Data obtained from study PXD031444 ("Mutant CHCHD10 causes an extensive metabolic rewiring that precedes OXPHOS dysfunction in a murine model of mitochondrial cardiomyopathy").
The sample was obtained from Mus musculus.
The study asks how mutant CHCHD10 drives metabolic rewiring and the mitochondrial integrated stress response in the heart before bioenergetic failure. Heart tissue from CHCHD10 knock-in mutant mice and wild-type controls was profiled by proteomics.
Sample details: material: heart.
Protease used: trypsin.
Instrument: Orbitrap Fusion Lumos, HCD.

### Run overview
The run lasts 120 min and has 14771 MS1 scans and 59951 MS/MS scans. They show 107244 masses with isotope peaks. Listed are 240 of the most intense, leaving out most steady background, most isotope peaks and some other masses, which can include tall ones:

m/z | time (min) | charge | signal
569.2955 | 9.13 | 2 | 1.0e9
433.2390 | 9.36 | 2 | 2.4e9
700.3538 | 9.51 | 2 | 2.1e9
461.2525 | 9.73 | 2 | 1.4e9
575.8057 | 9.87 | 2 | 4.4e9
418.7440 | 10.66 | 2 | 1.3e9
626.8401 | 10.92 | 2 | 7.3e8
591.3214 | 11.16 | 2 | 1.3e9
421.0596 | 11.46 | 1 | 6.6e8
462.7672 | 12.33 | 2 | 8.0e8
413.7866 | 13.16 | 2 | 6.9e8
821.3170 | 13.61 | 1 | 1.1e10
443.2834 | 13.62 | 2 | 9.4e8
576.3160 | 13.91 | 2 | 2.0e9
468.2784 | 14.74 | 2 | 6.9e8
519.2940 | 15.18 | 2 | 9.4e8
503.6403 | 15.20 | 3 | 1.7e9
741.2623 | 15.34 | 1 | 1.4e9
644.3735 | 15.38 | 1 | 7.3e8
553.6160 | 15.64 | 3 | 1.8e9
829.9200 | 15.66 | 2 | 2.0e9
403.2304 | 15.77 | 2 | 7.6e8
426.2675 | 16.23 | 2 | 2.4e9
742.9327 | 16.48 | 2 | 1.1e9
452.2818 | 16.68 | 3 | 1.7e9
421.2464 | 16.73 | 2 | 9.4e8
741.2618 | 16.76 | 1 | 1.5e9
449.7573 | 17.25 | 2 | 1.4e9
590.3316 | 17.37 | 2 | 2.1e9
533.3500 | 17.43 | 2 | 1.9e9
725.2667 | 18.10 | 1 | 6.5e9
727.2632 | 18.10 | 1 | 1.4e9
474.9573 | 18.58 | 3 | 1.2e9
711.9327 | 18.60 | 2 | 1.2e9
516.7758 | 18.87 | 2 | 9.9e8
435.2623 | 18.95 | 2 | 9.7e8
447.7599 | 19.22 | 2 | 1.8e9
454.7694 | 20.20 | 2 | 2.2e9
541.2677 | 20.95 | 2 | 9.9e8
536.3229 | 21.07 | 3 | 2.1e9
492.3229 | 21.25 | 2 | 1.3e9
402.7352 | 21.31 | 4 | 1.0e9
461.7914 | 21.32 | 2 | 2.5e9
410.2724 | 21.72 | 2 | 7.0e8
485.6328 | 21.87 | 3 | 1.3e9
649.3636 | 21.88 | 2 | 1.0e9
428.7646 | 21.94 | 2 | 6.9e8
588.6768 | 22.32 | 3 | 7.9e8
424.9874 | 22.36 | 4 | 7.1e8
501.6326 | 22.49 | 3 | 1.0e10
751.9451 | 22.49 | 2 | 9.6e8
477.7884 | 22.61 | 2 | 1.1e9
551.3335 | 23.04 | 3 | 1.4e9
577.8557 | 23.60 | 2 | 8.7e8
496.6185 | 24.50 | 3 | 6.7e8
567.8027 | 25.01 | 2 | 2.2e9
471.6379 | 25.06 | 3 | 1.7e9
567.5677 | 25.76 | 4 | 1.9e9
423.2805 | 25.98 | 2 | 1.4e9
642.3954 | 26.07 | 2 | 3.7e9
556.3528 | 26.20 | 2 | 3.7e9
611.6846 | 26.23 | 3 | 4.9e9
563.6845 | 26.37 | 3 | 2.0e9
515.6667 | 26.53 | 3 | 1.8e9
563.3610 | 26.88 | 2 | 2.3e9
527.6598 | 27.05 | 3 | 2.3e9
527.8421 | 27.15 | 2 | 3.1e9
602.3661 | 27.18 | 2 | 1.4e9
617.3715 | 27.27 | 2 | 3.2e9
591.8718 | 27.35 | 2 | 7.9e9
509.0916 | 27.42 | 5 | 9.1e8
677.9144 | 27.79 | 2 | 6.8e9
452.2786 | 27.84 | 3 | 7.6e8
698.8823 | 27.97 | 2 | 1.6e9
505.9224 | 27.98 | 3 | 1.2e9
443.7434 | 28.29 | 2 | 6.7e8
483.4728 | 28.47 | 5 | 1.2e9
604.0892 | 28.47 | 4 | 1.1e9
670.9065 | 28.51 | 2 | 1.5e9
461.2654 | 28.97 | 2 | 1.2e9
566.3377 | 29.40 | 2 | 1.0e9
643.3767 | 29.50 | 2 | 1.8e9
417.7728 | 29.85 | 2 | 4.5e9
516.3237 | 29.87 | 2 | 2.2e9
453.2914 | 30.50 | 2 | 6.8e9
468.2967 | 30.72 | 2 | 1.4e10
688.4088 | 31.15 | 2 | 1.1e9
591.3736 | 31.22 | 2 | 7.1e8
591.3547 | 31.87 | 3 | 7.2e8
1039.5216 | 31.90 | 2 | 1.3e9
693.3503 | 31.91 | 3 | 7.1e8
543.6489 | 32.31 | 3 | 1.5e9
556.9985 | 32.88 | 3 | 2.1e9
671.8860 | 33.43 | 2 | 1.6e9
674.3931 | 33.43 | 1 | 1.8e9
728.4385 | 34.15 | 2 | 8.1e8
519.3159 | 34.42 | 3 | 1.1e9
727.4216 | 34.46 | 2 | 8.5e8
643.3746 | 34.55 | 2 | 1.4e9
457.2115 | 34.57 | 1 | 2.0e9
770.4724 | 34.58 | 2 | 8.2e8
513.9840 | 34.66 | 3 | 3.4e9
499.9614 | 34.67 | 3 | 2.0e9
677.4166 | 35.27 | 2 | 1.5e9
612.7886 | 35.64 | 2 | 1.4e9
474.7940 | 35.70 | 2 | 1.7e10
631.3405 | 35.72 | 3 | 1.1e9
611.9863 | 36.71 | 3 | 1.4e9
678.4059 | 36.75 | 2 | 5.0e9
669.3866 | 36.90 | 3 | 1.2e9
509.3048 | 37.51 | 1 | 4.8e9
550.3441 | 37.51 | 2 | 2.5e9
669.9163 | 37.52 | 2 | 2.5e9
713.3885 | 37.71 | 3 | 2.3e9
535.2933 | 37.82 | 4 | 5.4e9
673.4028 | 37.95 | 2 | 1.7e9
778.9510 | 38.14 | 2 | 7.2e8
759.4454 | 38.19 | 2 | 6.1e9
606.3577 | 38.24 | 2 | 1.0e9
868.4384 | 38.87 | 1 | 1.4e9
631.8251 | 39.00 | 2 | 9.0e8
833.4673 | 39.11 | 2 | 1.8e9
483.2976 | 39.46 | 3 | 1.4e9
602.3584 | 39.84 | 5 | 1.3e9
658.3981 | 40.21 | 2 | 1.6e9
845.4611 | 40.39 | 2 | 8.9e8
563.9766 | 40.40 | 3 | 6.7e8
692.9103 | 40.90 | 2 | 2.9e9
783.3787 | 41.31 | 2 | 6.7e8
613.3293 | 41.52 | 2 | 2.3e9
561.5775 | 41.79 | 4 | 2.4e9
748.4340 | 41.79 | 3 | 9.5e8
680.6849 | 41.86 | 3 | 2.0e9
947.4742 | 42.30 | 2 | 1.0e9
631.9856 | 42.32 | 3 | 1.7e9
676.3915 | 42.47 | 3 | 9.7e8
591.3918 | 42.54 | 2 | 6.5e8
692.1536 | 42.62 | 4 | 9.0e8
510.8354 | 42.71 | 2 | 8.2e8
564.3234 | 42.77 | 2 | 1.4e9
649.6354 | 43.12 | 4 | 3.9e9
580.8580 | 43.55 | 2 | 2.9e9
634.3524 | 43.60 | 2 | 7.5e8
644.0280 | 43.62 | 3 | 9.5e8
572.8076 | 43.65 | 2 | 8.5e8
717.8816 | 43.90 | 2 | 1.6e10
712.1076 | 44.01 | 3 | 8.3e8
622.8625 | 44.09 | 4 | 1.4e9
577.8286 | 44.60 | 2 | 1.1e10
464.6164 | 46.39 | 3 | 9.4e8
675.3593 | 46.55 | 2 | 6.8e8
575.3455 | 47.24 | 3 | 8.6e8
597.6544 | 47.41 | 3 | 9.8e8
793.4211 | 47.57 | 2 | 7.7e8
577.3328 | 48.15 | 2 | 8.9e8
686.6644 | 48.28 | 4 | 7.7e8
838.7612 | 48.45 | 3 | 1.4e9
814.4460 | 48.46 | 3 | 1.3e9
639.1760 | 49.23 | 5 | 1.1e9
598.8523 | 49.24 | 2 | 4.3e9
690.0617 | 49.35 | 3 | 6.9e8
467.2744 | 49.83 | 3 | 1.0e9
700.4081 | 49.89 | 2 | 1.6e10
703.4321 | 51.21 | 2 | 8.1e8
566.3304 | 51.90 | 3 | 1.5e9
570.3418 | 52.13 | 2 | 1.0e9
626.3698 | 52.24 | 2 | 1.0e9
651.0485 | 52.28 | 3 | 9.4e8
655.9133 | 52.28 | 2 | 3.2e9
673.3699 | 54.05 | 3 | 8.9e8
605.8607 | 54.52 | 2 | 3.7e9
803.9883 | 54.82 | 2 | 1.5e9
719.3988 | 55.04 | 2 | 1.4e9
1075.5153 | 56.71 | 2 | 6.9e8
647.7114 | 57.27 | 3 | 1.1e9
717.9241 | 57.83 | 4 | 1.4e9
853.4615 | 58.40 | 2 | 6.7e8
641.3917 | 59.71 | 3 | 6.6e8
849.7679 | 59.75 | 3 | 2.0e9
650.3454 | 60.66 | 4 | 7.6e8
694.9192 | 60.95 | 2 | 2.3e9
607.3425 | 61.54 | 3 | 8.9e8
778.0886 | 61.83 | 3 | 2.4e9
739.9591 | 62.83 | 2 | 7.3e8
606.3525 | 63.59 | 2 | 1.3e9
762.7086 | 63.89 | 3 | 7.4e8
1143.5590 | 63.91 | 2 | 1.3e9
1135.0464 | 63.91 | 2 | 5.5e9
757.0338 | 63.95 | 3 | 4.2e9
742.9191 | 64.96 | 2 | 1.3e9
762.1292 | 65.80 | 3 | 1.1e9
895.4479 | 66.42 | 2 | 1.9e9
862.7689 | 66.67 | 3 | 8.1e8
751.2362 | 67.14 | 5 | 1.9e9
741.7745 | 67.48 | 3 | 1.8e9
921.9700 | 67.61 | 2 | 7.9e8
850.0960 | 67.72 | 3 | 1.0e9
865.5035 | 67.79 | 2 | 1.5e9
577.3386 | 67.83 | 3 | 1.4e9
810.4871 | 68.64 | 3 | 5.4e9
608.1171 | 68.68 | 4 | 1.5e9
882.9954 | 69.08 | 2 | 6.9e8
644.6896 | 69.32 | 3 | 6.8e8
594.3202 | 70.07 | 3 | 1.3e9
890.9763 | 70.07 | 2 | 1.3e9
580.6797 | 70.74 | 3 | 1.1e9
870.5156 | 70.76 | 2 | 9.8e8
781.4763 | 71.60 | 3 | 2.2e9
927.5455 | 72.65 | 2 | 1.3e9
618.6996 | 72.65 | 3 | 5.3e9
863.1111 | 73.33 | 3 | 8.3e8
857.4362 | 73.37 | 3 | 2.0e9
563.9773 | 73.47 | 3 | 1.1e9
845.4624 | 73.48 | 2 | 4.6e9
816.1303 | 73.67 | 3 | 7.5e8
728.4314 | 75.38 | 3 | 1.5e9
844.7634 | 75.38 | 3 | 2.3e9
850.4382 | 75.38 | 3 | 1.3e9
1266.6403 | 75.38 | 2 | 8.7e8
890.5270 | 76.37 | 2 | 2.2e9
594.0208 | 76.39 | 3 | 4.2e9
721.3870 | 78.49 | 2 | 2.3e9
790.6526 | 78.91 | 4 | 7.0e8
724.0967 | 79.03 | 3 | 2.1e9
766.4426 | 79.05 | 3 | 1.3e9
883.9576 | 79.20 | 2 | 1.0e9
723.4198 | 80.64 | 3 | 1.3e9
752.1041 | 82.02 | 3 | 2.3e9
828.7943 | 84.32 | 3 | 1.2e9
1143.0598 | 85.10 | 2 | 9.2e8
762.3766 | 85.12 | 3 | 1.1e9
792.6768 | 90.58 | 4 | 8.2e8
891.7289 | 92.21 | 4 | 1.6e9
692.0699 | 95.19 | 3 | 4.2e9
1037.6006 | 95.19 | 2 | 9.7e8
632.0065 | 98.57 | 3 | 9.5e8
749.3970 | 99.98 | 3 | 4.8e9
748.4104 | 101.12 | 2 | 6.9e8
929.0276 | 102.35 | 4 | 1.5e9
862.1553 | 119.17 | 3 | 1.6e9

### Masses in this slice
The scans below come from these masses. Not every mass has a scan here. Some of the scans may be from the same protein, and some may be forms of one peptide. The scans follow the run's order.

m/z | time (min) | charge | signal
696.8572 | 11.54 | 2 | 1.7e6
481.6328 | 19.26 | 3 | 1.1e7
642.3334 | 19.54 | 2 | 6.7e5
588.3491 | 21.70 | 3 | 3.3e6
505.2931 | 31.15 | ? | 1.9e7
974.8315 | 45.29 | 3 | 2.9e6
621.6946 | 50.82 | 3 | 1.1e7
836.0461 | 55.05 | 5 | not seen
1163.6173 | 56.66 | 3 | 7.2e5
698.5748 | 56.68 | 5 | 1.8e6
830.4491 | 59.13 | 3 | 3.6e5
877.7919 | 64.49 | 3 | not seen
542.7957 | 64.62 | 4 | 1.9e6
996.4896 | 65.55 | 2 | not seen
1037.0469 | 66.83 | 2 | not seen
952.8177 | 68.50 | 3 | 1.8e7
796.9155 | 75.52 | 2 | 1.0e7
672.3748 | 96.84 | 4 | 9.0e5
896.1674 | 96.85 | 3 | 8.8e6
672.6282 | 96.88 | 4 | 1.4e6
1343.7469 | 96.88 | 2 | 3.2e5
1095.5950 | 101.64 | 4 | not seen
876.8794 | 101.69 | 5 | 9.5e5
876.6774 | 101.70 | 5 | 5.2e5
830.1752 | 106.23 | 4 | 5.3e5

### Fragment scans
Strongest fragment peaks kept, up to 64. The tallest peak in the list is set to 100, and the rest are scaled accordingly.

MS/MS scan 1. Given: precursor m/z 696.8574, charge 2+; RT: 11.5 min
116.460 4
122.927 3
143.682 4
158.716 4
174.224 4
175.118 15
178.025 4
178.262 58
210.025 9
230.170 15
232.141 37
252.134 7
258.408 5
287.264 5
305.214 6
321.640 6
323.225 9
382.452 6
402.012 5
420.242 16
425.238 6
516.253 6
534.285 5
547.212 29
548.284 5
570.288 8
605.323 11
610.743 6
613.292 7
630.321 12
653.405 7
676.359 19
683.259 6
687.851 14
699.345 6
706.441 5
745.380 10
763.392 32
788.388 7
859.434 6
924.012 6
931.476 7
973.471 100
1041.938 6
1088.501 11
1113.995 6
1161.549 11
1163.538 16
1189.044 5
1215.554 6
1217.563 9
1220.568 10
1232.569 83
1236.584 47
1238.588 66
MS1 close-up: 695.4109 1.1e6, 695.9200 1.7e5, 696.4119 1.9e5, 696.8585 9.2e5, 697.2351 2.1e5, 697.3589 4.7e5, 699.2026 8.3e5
Likeliest peptide: (+304.21)-DGGAASPATEGR
Confidence: very strong, 99%
Source protein: CLIP-associating protein 1 (Clasp1, Q80TV8)
Explained peaks: 175.118 is y1, 232.141 is y2, 305.214 is tag ion, 420.242 is b1, 534.285 is b3, 605.323 is b4, 613.292 is y6-NH3, 630.321 is y6, 676.359 is b5, 687.851 is precursor-H2O^2+, 699.345 is y7-H2O, 745.380 is b6-H2O, 763.392 is b6, 788.388 is y8, 859.434 is y9, 931.476 is b8, 973.471 is y11

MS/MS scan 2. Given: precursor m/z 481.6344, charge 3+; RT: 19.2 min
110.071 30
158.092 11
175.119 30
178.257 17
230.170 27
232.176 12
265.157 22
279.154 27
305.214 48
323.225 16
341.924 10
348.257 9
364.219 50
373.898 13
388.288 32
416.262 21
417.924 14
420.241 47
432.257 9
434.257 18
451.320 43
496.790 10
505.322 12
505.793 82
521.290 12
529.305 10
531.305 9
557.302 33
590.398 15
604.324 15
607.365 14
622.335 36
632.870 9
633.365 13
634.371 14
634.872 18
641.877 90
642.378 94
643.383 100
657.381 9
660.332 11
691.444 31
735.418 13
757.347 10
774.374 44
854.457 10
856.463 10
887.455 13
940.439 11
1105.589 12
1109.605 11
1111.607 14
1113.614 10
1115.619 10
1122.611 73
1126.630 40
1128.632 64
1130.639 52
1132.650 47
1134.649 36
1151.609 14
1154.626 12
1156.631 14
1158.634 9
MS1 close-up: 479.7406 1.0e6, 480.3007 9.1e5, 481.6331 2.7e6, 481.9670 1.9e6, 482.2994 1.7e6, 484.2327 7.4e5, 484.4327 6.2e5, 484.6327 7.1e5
Likeliest peptide: (+304.21)-ESTITRK(+304.21)
Confidence: moderate, 75%
Source protein: Fatty acid-binding protein 5 (Fabp5, Q05816), if the peptide is right
Explained peaks: 305.214 is tag ion, 434.257 is b1, 451.320 is y1, 496.790 is b6^2+, 505.322 is y6^2+, 521.290 is b2, 590.398 is y2-NH3, 604.324 is b3-H2O, 622.335 is b3, 691.444 is y3-NH3, 735.418 is b4

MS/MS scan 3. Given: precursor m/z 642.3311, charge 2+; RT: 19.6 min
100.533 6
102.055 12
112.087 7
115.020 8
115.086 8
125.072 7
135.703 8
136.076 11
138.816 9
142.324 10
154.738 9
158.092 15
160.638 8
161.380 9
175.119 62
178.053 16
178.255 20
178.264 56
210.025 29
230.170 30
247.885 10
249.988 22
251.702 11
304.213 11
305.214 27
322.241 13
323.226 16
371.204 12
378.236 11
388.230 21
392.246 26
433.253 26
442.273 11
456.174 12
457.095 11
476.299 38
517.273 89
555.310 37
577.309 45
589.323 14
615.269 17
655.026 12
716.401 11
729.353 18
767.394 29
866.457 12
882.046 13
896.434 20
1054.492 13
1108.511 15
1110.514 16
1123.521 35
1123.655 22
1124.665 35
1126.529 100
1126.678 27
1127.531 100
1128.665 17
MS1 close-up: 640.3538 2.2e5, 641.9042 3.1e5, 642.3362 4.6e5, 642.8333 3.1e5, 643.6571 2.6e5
Likeliest peptide: (+304.21)-SYPDENVR
Confidence: very strong, 98%
Source protein: Expressed sequence AI182371 (AI182371, A2AS37)
Explained peaks: 102.055 is Imm-E, 112.087 is Imm-R-NH3, 136.076 is Imm-Y, 158.092 is y1-NH3, 175.119 is y1, 305.214 is tag ion, 371.204 is y3-NH3, 388.230 is y3, 392.246 is b1, 456.174 is int. PDEN, 517.273 is y4, 555.310 is b2, 615.269 is y5-NH3, 729.353 is y6, 767.394 is b4, 896.434 is b5

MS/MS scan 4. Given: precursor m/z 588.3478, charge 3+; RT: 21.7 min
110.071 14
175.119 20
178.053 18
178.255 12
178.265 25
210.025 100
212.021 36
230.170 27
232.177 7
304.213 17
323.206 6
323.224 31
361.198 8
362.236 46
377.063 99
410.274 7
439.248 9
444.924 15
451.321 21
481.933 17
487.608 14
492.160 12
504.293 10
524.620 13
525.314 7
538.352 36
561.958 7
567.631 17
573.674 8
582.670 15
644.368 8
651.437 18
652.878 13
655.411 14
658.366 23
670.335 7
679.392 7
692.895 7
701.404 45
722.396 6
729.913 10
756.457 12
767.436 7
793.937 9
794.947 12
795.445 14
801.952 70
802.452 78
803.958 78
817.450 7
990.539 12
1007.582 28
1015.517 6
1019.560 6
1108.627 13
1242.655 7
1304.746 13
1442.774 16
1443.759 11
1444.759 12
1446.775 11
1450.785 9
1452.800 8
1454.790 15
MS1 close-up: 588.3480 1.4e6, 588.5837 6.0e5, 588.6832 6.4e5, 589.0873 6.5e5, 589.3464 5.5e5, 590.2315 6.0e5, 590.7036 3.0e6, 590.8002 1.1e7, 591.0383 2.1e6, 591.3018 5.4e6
Likeliest peptide: (+304.21)-GPPVTPSSEK(+304.21)R
Confidence: very strong, 99%
Source protein: CLIP-associating protein 1 (Clasp1, Q80TV8)
Explained peaks: 175.119 is y1, 304.213 is y2^2+, 362.236 is b1, 504.293 is y6^2+, 582.670 is precursor-NH3^3+, 644.368 is y9-NH3^2+, 652.878 is y9^2+, 655.411 is b4, 692.895 is y10-NH3^2+, 701.404 is y10^2+, 756.457 is b5, 1007.582 is y6, 1108.627 is y7, 1304.746 is y9

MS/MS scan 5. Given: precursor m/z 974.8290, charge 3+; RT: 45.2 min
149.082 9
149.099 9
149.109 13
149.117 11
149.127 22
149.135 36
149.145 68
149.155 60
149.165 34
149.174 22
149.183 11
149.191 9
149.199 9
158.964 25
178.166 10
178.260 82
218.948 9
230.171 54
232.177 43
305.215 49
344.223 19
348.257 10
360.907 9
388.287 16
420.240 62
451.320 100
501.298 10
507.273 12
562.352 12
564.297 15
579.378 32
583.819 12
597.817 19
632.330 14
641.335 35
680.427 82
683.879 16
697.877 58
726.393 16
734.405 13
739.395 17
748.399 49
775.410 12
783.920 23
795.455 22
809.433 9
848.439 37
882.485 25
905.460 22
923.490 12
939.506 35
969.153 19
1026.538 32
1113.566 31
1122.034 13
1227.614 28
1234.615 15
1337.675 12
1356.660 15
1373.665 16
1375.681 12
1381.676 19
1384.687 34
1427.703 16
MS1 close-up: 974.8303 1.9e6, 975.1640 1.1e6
Likeliest peptide: no peptide assigned

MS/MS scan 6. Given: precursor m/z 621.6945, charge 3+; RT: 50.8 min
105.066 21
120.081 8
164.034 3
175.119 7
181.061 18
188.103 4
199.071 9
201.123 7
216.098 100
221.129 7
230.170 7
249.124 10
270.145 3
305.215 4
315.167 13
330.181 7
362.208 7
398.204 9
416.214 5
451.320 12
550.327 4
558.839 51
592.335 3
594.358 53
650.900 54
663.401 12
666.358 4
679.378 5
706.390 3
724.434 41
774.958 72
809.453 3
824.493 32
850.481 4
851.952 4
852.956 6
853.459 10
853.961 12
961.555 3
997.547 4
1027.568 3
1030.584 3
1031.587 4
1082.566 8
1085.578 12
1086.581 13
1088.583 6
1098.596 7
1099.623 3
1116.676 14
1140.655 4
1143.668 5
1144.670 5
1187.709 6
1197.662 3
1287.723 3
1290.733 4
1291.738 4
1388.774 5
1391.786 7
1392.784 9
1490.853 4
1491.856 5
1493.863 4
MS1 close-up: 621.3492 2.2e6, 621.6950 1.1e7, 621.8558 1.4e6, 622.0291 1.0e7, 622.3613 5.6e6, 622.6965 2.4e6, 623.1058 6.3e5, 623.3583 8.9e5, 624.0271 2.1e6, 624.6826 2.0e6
Likeliest peptide: SQVTFLAPVTRPDK(+304.21)
Confidence: very strong, 99%
Source protein: Oxaloacetate tautomerase Fahd2a, mitochondrial (Fahd2a, Q3TC72)
Explained peaks: 120.081 is Imm-F, 188.103 is a2, 199.071 is b2-NH3, 201.123 is int. VT, 216.098 is b2, 221.129 is int. TF-CO, 249.124 is int. TF, 305.215 is tag ion, 315.167 is b3, 362.208 is int. TFL, 398.204 is b4-H2O, 416.214 is b4, 451.320 is y1, 550.327 is y7-NH3^2+, 558.839 is y7^2+, 594.358 is y8^2+, 650.900 is y9^2+, 663.401 is y3, 666.358 is int. PVTRPD, 724.434 is y10^2+, 774.958 is y11^2+, 824.493 is y12^2+, 1116.676 is y7, 1187.709 is y8

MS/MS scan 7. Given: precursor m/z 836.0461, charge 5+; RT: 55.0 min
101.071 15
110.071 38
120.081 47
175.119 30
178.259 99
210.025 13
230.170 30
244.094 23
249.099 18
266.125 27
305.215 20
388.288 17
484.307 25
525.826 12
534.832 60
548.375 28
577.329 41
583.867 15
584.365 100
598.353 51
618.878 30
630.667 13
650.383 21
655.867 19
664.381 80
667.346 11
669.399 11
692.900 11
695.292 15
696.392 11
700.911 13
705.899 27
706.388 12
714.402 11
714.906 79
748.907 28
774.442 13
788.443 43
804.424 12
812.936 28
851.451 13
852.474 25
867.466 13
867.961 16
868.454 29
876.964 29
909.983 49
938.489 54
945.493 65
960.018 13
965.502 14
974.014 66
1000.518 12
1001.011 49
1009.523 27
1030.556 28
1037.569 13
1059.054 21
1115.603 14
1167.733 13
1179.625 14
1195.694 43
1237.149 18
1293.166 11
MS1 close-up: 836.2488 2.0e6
Likeliest peptide: (+304.21)-K(+304.21)TETVC(+57.02)TFQDGALVQHQQWDGK(+304.21)ESTITR
Confidence: very strong, 99%
Source protein: Fatty acid-binding protein 5 (Fabp5, Q05816)
Explained peaks: 101.071 is Imm-Q, 110.071 is Imm-H, 120.081 is Imm-F, 175.119 is y1, 244.094 is int. QD, 266.125 is int. QH, 305.215 is tag ion, 484.307 is b3^2+, 525.826 is b4-H2O^2+, 534.832 is b4^2+, 577.329 is y5, 584.365 is b5^2+, 598.353 is y8^2+, 630.667 is y13^3+, 655.867 is y9^2+, 664.381 is b6^2+, 705.899 is b7-H2O^2+, 706.388 is b7-NH3^2+, 714.906 is b7^2+, 748.907 is y10^2+, 788.443 is b8^2+, 804.424 is y11-NH3^2+, 812.936 is y11^2+, 851.451 is b17^3+, 852.474 is b9^2+, 867.961 is y12-H2O^2+, 868.454 is y12-NH3^2+, 876.964 is y12^2+, 909.983 is b10^2+, 938.489 is b11^2+, 945.493 is y13^2+, 965.502 is b12-NH3^2+, 974.014 is b12^2+, 1000.518 is y14-H2O^2+, 1001.011 is y14-NH3^2+, 1009.523 is y14^2+, 1030.556 is b13^2+, 1059.054 is y15^2+, 1115.603 is y16^2+, 1167.733 is b5, 1179.625 is y18^2+, 1195.694 is y8, 1237.149 is y19^2+

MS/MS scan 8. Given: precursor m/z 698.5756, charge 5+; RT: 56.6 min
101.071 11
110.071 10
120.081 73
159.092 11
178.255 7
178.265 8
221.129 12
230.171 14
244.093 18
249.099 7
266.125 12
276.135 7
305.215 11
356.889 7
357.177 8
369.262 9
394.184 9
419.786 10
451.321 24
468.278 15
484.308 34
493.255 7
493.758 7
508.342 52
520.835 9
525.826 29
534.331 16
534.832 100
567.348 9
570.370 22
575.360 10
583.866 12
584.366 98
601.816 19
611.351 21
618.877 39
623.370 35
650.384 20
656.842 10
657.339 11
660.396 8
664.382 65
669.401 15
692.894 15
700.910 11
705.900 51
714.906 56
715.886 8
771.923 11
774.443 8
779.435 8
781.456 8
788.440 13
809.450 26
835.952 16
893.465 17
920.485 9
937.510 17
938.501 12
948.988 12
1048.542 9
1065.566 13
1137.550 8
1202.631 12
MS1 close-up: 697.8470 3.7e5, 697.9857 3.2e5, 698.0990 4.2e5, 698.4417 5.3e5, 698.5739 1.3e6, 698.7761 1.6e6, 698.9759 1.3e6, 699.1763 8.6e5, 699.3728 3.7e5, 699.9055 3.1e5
Relative to scan 7, the neutral mass is about 687.35 Da lighter. The peaks in common include scan 7's b3^2+, b4^2+, b5^2+, b6^2+, b7^2+, b8^2+ and b11^2+. Moved by the same mass, divided by the ion's charge: that scan's y8 to 508.342 (y2 here), y13^2+ to 601.816 (y7^2+ here), y16^2+ to 771.923 (y10^2+ here), y18^2+ to 835.952 (y12^2+ here), y19^2+ to 893.465 (y13^2+ here).
Likeliest peptide: (+304.21)-K(+304.21)TETVC(+57.02)TFQDGALVQHQQWDGK(+304.21)
Confidence: very strong, 99%
Source protein: Fatty acid-binding protein 5 (Fabp5, Q05816)
Explained peaks: 101.071 is Imm-Q, 110.071 is Imm-H, 120.081 is Imm-F, 159.092 is Imm-W, 244.093 is int. QD, 266.125 is int. QH, 276.135 is int. FQ, 305.215 is tag ion, 357.177 is int. DGAL, 369.262 is b1^2+, 394.184 is int. QHQ, 419.786 is b2^2+, 451.321 is y1, 484.308 is b3^2+, 493.255 is int. VQHQ, 508.342 is y2, 525.826 is b4-H2O^2+, 534.832 is b4^2+, 575.360 is b5-H2O^2+, 584.366 is b5^2+, 601.816 is y7^2+, 623.370 is y3, 656.842 is y8-H2O^2+, 657.339 is y8-NH3^2+, 664.382 is b6^2+, 705.900 is b7-H2O^2+, 714.906 is b7^2+, 771.923 is y10^2+, 779.435 is b8-H2O^2+, 788.440 is b8^2+, 809.450 is y4, 835.952 is y12^2+, 893.465 is y13^2+, 920.485 is y5-NH3, 937.510 is y5, 938.501 is b11^2+, 948.988 is y14-NH3^2+, 1048.542 is y6-NH3, 1065.566 is y6, 1202.631 is y7

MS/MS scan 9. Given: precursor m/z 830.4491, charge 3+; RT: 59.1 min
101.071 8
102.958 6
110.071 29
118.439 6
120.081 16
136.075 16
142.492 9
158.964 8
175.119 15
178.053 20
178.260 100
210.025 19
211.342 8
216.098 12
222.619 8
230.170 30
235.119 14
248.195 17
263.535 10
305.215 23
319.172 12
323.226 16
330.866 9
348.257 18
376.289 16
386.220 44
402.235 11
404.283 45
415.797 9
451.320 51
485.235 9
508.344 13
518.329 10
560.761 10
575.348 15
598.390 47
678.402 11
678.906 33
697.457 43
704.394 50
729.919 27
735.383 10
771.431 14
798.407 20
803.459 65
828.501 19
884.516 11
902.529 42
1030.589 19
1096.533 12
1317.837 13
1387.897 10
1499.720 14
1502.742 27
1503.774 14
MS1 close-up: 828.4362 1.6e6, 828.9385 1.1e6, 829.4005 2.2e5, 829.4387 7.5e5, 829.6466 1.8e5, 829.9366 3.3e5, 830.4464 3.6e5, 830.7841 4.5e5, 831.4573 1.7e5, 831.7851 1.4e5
Likeliest peptide: (+304.21)-VNGEVVQSSNTNQMVFK(+304.21)
Confidence: very strong, 99%
Source protein: Oxaloacetate tautomerase Fahd2a, mitochondrial (Fahd2a, Q3TC72)
Explained peaks: 101.071 is Imm-Q, 120.081 is Imm-F, 305.215 is tag ion, 376.289 is a1, 404.283 is b1, 451.320 is y1, 518.329 is b2, 575.348 is b3, 598.390 is y2, 697.457 is y3, 704.394 is b4, 803.459 is b5, 828.501 is y4, 884.516 is b6-H2O, 902.529 is b6, 1030.589 is b7

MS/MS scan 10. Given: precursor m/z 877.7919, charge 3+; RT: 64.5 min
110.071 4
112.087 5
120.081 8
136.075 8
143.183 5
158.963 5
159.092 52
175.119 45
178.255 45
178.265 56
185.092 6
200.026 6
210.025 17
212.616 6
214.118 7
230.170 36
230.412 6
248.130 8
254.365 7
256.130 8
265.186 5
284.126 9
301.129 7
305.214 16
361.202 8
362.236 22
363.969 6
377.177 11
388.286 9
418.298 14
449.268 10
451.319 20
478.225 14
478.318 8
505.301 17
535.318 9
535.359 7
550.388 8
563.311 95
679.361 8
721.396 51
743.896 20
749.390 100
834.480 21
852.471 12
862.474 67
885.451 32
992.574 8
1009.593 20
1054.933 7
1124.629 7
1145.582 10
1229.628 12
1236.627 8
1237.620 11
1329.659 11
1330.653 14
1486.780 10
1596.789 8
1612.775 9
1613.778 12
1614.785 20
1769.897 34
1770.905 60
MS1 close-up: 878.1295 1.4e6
Likeliest peptide: (+304.21)-GSNWIPADSFQDK(+304.21)VTSDR
Confidence: very strong, 99%
Source protein: Beta-mannosidase (Manba, Q8K2I4)
Explained peaks: 112.087 is Imm-R-NH3, 120.081 is Imm-F, 159.092 is Imm-W, 175.119 is y1, 284.126 is int. PAD, 301.129 is int. NW, 305.214 is tag ion, 362.236 is b1, 377.177 is y3, 449.268 is b2, 478.225 is y4, 505.301 is y6^2+, 535.318 is a3, 563.311 is b3, 721.396 is a4, 743.896 is y10^2+, 749.390 is b4, 834.480 is a5, 862.474 is b5, 885.451 is y13^2+, 992.574 is y6-NH3, 1009.593 is y6, 1124.629 is y7, 1145.582 is b8, 1486.780 is y10, 1769.897 is y13, 1770.905 is y13 13C

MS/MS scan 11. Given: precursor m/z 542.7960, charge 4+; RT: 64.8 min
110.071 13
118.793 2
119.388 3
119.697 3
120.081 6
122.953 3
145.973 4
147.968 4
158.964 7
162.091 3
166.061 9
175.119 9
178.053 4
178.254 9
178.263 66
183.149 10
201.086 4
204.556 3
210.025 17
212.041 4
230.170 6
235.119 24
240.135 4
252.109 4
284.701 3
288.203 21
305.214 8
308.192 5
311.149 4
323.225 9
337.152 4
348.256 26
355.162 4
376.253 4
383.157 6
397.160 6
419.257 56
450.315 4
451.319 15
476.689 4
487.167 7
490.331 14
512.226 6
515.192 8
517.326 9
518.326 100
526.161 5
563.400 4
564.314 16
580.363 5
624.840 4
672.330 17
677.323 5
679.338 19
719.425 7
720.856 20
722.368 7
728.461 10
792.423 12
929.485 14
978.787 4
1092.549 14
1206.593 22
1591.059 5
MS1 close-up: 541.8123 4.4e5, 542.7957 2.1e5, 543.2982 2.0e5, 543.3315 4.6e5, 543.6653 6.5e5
Likeliest peptide: (+304.21)-NVPLPHNYHIDFEIR
Confidence: very strong, 99%
Source protein: FAST kinase domain-containing protein 2, mitochondrial (Fastkd2, Q922E6)
Explained peaks: 110.071 is Imm-H, 120.081 is Imm-F, 175.119 is y1, 235.119 is int. PH, 252.109 is int. HN, 288.203 is y2, 305.214 is tag ion, 419.257 is b1, 490.331 is a2, 512.226 is int. PHNY, 518.326 is b2, 564.314 is y4, 672.330 is y10^2+, 679.338 is y5, 720.856 is y11^2+, 728.461 is b4, 792.423 is y6, 929.485 is y7, 1092.549 is y8, 1206.593 is y9

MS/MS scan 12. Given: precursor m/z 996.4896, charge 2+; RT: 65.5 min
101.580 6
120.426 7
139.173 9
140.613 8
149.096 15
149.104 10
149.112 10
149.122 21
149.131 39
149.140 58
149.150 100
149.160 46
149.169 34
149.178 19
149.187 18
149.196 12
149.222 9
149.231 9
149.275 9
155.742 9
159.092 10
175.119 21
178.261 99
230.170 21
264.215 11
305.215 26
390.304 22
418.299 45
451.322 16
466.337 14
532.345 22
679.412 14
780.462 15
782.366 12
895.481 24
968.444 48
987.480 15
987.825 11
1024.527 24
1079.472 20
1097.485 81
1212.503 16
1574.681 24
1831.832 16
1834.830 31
Likeliest peptide: (+304.21)-LNFTDEWSSTASSSR
Confidence: very strong, 99%
Source protein: DDB1- and CUL4-associated factor 6 (Dcaf6, Q9DC22)
Explained peaks: 159.092 is Imm-W, 175.119 is y1, 305.215 is tag ion, 390.304 is a1, 418.299 is b1, 532.345 is b2, 679.412 is b3, 780.462 is b4, 782.366 is y8, 895.481 is b5, 968.444 is y9, 987.480 is precursor-H2O^2+, 1024.527 is b6, 1079.472 is y10-H2O, 1097.485 is y10, 1212.503 is y11, 1574.681 is y14

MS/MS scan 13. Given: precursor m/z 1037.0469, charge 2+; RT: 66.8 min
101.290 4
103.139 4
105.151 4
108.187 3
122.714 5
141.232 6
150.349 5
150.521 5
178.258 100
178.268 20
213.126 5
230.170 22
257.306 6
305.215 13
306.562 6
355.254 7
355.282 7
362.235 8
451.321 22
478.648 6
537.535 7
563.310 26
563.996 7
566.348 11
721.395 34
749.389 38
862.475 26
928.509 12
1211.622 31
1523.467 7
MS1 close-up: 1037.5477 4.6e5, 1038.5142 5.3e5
Relative to scan 10, this peptide measures about 558.27 Da lighter. The peaks in common include that scan's b1, b3, b4 and b5. Shifted by that mass: that scan's y6 to 451.321 (y1 here), y7 to 566.348 (y2 here), y10 to 928.509 (y5 here), y13 to 1211.622 (y8 here).
Likeliest peptide: (+304.21)-GSNWIPADSFQDK(+304.21)
Confidence: very strong, 99%
Source protein: Beta-mannosidase (Manba, Q8K2I4)
Explained peaks: 305.215 is tag ion, 362.235 is b1, 451.321 is y1, 563.310 is b3, 566.348 is y2, 721.395 is a4, 749.389 is b4, 862.475 is b5, 928.509 is y5, 1211.622 is y8

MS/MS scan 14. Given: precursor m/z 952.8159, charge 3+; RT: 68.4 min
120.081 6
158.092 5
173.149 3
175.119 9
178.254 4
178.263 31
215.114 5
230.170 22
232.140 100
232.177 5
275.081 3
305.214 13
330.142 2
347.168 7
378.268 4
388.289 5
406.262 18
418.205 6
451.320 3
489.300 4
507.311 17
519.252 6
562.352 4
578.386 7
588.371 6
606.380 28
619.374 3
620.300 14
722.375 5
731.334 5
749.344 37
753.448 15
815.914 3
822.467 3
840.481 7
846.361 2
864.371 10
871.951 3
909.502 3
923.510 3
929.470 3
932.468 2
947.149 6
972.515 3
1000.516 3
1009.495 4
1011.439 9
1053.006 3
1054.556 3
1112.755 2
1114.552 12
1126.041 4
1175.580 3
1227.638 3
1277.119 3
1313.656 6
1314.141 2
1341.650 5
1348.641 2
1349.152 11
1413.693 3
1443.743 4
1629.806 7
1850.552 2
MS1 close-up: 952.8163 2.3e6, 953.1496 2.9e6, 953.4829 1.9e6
Likeliest peptide: (+304.21)-TTVFSC(+57.02)NLGEK(+304.21)FDETTADGR
Confidence: very strong, 99%
Source protein: Fatty acid-binding protein 5 (Fabp5, Q05816)
Explained peaks: 120.081 is Imm-F, 158.092 is y1-NH3, 175.119 is y1, 215.114 is y2-NH3, 232.140 is y2, 275.081 is int. C(+57.02)N, 305.214 is tag ion, 330.142 is y3-NH3, 347.168 is y3, 378.268 is a1, 406.262 is b1, 418.205 is y4, 489.300 is b2-H2O, 507.311 is b2, 519.252 is y5, 562.352 is int. EK(+304.21), 578.386 is a3, 588.371 is b3-H2O, 606.380 is b3, 619.374 is int. GEK(+304.21), 620.300 is y6, 722.375 is y10^2+, 731.334 is y7-H2O, 749.344 is y7, 753.448 is b4, 822.467 is b5-H2O, 840.481 is b5, 846.361 is y8-H2O, 864.371 is y8, 871.951 is y13^2+, 923.510 is b11^2+, 947.149 is precursor-NH3^3+, 972.515 is a6, 1000.516 is b6, 1011.439 is y9, 1054.556 is b13^2+, 1114.552 is b7, 1126.041 is y17^2+, 1175.580 is y18^2+, 1227.638 is b8, 1413.693 is b10, 1443.743 is y10, 1629.806 is y12

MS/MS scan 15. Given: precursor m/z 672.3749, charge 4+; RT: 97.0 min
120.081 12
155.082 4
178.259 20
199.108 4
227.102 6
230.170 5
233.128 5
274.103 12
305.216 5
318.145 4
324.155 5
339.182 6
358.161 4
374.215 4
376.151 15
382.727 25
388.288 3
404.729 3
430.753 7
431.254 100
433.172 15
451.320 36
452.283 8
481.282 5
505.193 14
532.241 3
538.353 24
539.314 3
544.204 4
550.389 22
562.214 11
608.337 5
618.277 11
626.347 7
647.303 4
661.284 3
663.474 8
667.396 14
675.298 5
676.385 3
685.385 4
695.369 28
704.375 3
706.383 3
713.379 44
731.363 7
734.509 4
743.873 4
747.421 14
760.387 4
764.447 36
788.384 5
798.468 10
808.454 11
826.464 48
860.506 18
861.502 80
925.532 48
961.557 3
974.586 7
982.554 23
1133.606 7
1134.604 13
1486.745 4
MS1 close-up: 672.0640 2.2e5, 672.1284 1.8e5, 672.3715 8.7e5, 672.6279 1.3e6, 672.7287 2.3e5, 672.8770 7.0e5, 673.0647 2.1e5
Likeliest peptide: (+304.21)-FSSSIVGPYDEIILPPESK(+304.21)
Confidence: very strong, 99%
Source protein: Oxaloacetate tautomerase Fahd2a, mitochondrial (Fahd2a, Q3TC72)
Explained peaks: 120.081 is Imm-F, 155.082 is int. GP, 199.108 is int. PE-CO, 227.102 is int. PE, 305.216 is tag ion, 318.145 is int. GPY, 324.155 is int. PPE, 358.161 is int. DEI, 374.215 is y4-NH3^2+, 376.151 is int. PYD, 382.727 is y4^2+, 431.254 is y5^2+, 433.172 is int. GPYD, 451.320 is y1, 452.283 is b1, 505.193 is int. PYDE, 538.353 is y2, 539.314 is b2, 608.337 is b3-H2O, 618.277 is int. PYDEI, 626.347 is b3, 667.396 is y3, 685.385 is a4, 695.369 is b4-H2O, 713.379 is b4, 731.363 is int. PYDEII, 747.421 is y4-NH3, 764.447 is y4, 798.468 is a5, 808.454 is b5-H2O, 826.464 is b5, 861.502 is y5, 925.532 is b6, 974.586 is y6, 982.554 is b7, 1486.745 is b11

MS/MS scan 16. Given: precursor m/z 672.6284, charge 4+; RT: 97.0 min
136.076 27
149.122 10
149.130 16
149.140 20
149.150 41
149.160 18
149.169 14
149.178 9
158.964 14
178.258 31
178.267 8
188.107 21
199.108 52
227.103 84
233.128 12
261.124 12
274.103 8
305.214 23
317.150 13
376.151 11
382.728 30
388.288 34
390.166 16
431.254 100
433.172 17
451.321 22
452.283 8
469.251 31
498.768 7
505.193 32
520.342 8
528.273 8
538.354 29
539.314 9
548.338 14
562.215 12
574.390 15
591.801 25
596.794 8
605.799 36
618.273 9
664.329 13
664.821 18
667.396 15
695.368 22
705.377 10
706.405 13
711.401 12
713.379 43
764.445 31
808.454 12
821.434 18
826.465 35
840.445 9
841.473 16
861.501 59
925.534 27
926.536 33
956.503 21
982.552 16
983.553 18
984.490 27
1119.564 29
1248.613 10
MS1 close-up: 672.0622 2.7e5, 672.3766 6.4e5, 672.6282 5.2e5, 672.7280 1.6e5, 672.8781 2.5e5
Likeliest peptide: (+304.21)-FSSSIVGPYDEIILPPESK(+304.21) with an M+1 precursor
Confidence: very strong, 99%
Source protein: Oxaloacetate tautomerase Fahd2a, mitochondrial (Fahd2a, Q3TC72)
Explained peaks: 136.076 is Imm-Y, 305.214 is tag ion, 376.151 is int. PYD, 382.728 is y4^2+, 431.254 is y5^2+, 433.172 is int. GPYD, 451.321 is y1, 452.283 is b1, 505.193 is int. PYDE, 520.342 is y2-H2O, 538.354 is y2, 539.314 is b2, 618.273 is int. PYDEI, 667.396 is y3, 695.368 is b4-H2O, 713.379 is b4, 764.445 is y4, 808.454 is b5-H2O, 826.465 is b5, 861.501 is y5, 925.534 is b6, 926.536 is b6 13C, 982.552 is b7, 983.553 is b7 13C

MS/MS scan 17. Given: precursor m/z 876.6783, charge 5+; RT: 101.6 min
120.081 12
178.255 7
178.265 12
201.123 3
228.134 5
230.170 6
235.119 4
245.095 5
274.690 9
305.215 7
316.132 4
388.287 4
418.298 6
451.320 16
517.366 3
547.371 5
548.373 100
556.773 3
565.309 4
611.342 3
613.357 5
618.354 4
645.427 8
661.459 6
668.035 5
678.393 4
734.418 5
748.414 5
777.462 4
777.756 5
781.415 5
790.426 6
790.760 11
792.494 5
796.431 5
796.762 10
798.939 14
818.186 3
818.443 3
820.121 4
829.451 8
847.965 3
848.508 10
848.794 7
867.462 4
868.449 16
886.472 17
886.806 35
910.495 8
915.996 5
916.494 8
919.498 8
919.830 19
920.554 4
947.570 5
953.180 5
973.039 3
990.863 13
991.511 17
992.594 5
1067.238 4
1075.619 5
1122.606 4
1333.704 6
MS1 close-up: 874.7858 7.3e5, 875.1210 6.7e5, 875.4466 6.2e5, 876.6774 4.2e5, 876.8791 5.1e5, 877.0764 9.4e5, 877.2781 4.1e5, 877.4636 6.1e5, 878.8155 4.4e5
Likeliest peptide: (+304.21)-LVQFQAPHLEEPHLGLESGVGGGVVDLNAFDSTLPK(+304.21)
Confidence: very strong, 99%
Source protein: Oxaloacetate tautomerase Fahd2a, mitochondrial (Fahd2a, Q3TC72)
Explained peaks: 120.081 is Imm-F, 228.134 is int. VQ, 235.119 is int. PH, 274.690 is y2^2+, 305.215 is tag ion, 418.298 is b1, 451.320 is y1, 517.366 is b2, 548.373 is y2, 613.357 is b8^2+, 645.427 is b3, 661.459 is y3, 734.418 is b10^2+, 748.414 is b17^3+, 790.426 is b11-NH3^2+, 792.494 is b4, 796.431 is b19^3+, 796.762 is b19^3+ 13C, 798.939 is b11^2+, 829.451 is b20^3+, 867.462 is b22^3+, 886.472 is b23^3+, 886.806 is b23^3+ 13C, 910.495 is y15-NH3^2+, 915.996 is b13^2+, 916.494 is b13^2+ 13C, 919.498 is b24^3+, 919.830 is b24^3+ 13C, 920.554 is b5, 990.863 is b26^3+
Likely interfering peptide: (+304.21)-QGQYSPM(+15.99)AIEEQVAVIYAGVR/3 at m/z 877.13, with 565.309 is y5, 618.354 is b3, 678.393 is y6, 777.462 is y7, 781.415 is b4, 868.449 is b5, 947.570 is y9, 1333.704 is y12

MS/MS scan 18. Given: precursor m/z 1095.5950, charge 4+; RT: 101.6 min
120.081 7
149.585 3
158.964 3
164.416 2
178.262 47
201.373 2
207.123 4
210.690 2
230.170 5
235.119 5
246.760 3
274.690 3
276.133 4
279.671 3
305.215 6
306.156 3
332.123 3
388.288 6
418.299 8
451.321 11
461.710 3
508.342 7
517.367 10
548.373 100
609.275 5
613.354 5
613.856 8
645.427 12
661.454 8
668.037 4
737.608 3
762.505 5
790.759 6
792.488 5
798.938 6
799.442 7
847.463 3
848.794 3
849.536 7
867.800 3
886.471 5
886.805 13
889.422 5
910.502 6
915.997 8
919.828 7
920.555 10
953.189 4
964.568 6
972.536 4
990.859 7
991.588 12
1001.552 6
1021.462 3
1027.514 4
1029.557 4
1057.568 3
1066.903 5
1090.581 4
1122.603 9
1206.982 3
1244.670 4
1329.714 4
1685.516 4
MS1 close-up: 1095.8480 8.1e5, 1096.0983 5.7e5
Same neutral mass as scan 17, at another charge and at about the same time. Recurring here: scan 17's b11^2+, b13^2+, b23^3+, b26^3+, y1, y2, y2^2+ and y3.
Likeliest peptide: (+304.21)-LVQFQAPHLEEPHLGLESGVGGGVVDLNAFDSTLPK(+304.21)
Confidence: very strong, 99%
Source protein: Oxaloacetate tautomerase Fahd2a, mitochondrial (Fahd2a, Q3TC72)
Explained peaks: 120.081 is Imm-F, 207.123 is int. PH-CO, 235.119 is int. PH, 274.690 is y2^2+, 276.133 is int. QF, 305.215 is tag ion, 306.156 is int. APH, 418.299 is b1, 451.321 is y1, 517.367 is b2, 548.373 is y2, 613.354 is b8^2+, 645.427 is b3, 661.454 is y3, 762.505 is y4, 792.488 is b4, 798.938 is b11^2+, 799.442 is b11^2+ 13C, 847.463 is b12^2+, 849.536 is y5, 886.471 is b23^3+, 886.805 is b23^3+ 13C, 915.997 is b13^2+, 920.555 is b5, 964.568 is y6, 972.536 is b14^2+, 990.859 is b26^3+, 991.588 is b6

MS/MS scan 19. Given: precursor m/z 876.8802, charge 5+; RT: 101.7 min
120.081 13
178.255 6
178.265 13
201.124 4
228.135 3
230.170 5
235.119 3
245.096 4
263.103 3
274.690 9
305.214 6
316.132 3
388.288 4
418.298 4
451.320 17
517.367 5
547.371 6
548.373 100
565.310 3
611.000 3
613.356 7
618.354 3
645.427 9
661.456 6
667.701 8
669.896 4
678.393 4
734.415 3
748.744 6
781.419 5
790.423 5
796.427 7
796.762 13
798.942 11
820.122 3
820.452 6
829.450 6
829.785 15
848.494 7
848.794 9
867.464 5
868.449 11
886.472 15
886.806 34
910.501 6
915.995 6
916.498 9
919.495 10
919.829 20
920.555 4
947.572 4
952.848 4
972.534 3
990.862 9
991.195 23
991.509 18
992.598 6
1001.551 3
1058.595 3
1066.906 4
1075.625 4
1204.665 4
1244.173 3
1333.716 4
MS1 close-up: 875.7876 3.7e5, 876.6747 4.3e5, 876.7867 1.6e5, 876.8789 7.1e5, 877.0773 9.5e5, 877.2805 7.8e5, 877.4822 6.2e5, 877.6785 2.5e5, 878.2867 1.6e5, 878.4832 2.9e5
Likeliest peptide: (+304.21)-LVQFQAPHLEEPHLGLESGVGGGVVDLNAFDSTLPK(+304.21) with an M+1 precursor
Confidence: strong, 95%
Source protein: Oxaloacetate tautomerase Fahd2a, mitochondrial (Fahd2a, Q3TC72)
Explained peaks: 120.081 is Imm-F, 228.135 is int. VQ, 235.119 is int. PH, 263.103 is int. FD, 274.690 is y2^2+, 305.214 is tag ion, 418.298 is b1, 451.320 is y1, 517.367 is b2, 548.373 is y2, 611.000 is b13^3+, 613.356 is b8^2+, 645.427 is b3, 661.456 is y3, 667.701 is b15^3+, 669.896 is b9^2+, 734.415 is b10^2+, 790.423 is b11-NH3^2+, 796.427 is b19^3+, 796.762 is b19^3+ 13C, 798.942 is b11^2+, 829.450 is b20^3+, 829.785 is b20^3+ 13C, 867.464 is b22^3+, 886.472 is b23^3+, 886.806 is b23^3+ 13C, 910.501 is y15-NH3^2+, 915.995 is b13^2+, 916.498 is b13^2+ 13C, 919.495 is b24^3+, 919.829 is b24^3+ 13C, 920.555 is b5, 972.534 is b14^2+, 990.862 is b26^3+, 991.195 is b26^3+ 13C

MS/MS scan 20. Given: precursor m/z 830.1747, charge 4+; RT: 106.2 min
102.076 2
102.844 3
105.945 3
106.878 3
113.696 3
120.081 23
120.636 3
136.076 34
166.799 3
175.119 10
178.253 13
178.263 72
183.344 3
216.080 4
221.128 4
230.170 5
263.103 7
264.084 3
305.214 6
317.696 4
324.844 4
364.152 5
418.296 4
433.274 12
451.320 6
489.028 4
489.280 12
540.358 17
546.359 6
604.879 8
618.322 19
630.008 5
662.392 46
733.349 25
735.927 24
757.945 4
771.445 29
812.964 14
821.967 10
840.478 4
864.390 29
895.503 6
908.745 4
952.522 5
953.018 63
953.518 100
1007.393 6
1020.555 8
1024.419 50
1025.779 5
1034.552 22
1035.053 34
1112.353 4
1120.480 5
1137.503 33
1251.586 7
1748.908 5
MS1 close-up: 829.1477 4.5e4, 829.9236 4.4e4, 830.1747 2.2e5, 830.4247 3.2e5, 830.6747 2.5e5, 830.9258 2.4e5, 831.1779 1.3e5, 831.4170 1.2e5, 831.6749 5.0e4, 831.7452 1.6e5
Likeliest peptide: (+304.21)-QITK(+304.21)EDFATFDYILC(+57.02)MDESNLR
Confidence: very strong, 99%
Source protein: Low molecular weight phosphotyrosine protein phosphatase (Acp1, Q9D358)
Explained peaks: 120.081 is Imm-F, 136.076 is Imm-Y, 175.119 is y1, 263.103 is int. DF, 305.214 is tag ion, 364.152 is int. TFD, 433.274 is b1, 489.280 is y4, 540.358 is b4^2+, 546.359 is b2, 604.879 is b5^2+, 618.322 is y5, 662.392 is b6^2+, 733.349 is y6, 735.927 is b7^2+, 771.445 is b8^2+, 812.964 is b9-H2O^2+, 821.967 is b9^2+, 864.390 is y7, 895.503 is b10^2+, 953.018 is b11^2+, 953.518 is b11^2+ 13C, 1007.393 is y8-NH3, 1024.419 is y8, 1034.552 is b12^2+, 1035.053 is b12^2+ 13C, 1120.480 is y9-NH3, 1137.503 is y9

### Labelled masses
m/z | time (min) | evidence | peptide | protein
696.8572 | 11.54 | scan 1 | (+304.21)-DGGAASPATEGR | Clasp1
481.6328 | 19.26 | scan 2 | (+304.21)-ESTITRK(+304.21) (uncertain) | Fabp5, if the peptide is right
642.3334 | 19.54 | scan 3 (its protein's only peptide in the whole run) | (+304.21)-SYPDENVR | Expressed sequence AI182371 (A2AS37) (rests on one peptide)
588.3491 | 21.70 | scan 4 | (+304.21)-GPPVTPSSEK(+304.21)R | Clasp1
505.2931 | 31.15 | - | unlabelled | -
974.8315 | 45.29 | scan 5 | unlabelled | -
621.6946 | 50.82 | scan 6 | SQVTFLAPVTRPDK(+304.21) | Fahd2a
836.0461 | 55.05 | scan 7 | (+304.21)-K(+304.21)TETVC(+57.02)TFQDGALVQHQQWDGK(+304.21)ESTITR | Fabp5
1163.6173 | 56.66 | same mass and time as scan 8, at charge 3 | (+304.21)-K(+304.21)TETVC(+57.02)TFQDGALVQHQQWDGK(+304.21) | Fabp5
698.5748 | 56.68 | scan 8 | (+304.21)-K(+304.21)TETVC(+57.02)TFQDGALVQHQQWDGK(+304.21) | Fabp5
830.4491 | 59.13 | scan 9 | (+304.21)-VNGEVVQSSNTNQMVFK(+304.21) | Fahd2a
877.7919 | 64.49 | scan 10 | (+304.21)-GSNWIPADSFQDK(+304.21)VTSDR | Manba
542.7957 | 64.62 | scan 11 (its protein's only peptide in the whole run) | (+304.21)-NVPLPHNYHIDFEIR | Fastkd2 (rests on one peptide)
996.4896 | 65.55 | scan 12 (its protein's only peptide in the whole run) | (+304.21)-LNFTDEWSSTASSSR | Dcaf6 (rests on one peptide)
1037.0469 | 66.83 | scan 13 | (+304.21)-GSNWIPADSFQDK(+304.21) | Manba
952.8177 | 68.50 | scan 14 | (+304.21)-TTVFSC(+57.02)NLGEK(+304.21)FDETTADGR | Fabp5
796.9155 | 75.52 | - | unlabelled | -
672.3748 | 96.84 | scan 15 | (+304.21)-FSSSIVGPYDEIILPPESK(+304.21) | Fahd2a
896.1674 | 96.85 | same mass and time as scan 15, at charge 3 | (+304.21)-FSSSIVGPYDEIILPPESK(+304.21) | Fahd2a
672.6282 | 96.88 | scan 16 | (+304.21)-FSSSIVGPYDEIILPPESK(+304.21) with an M+1 precursor | Fahd2a
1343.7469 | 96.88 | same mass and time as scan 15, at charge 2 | (+304.21)-FSSSIVGPYDEIILPPESK(+304.21) | Fahd2a
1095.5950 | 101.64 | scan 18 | (+304.21)-LVQFQAPHLEEPHLGLESGVGGGVVDLNAFDSTLPK(+304.21) | Fahd2a
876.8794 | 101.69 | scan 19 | (+304.21)-LVQFQAPHLEEPHLGLESGVGGGVVDLNAFDSTLPK(+304.21) with an M+1 precursor | Fahd2a
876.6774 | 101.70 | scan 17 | (+304.21)-LVQFQAPHLEEPHLGLESGVGGGVVDLNAFDSTLPK(+304.21) | Fahd2a
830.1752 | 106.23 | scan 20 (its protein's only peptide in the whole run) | (+304.21)-QITK(+304.21)EDFATFDYILC(+57.02)MDESNLR | Acp1 (rests on one peptide)

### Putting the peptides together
- Scans 1 and 4: 2 peptides of CLIP-associating protein 1 (Clasp1, Q80TV8). These scans cover residues 704-714 and 1215-1226 of its 1535 residues.
- Scans 6, 9, 15, 16, 17, 18 and 19: 4 peptides of Oxaloacetate tautomerase Fahd2a, mitochondrial (Fahd2a, Q3TC72). These scans cover residues 29-64, 94-107, 136-154 and 238-254 of its 313 residues.
- Scans 7, 8 and 14: 3 peptides of Fatty acid-binding protein 5 (Fabp5, Q05816). These scans cover residues 62-109 of its 135 residues. Scan 2 may belong here too.
- Scans 10 and 13: 2 peptides of Beta-mannosidase (Manba, Q8K2I4). These scans cover residues 354-371 of its 879 residues.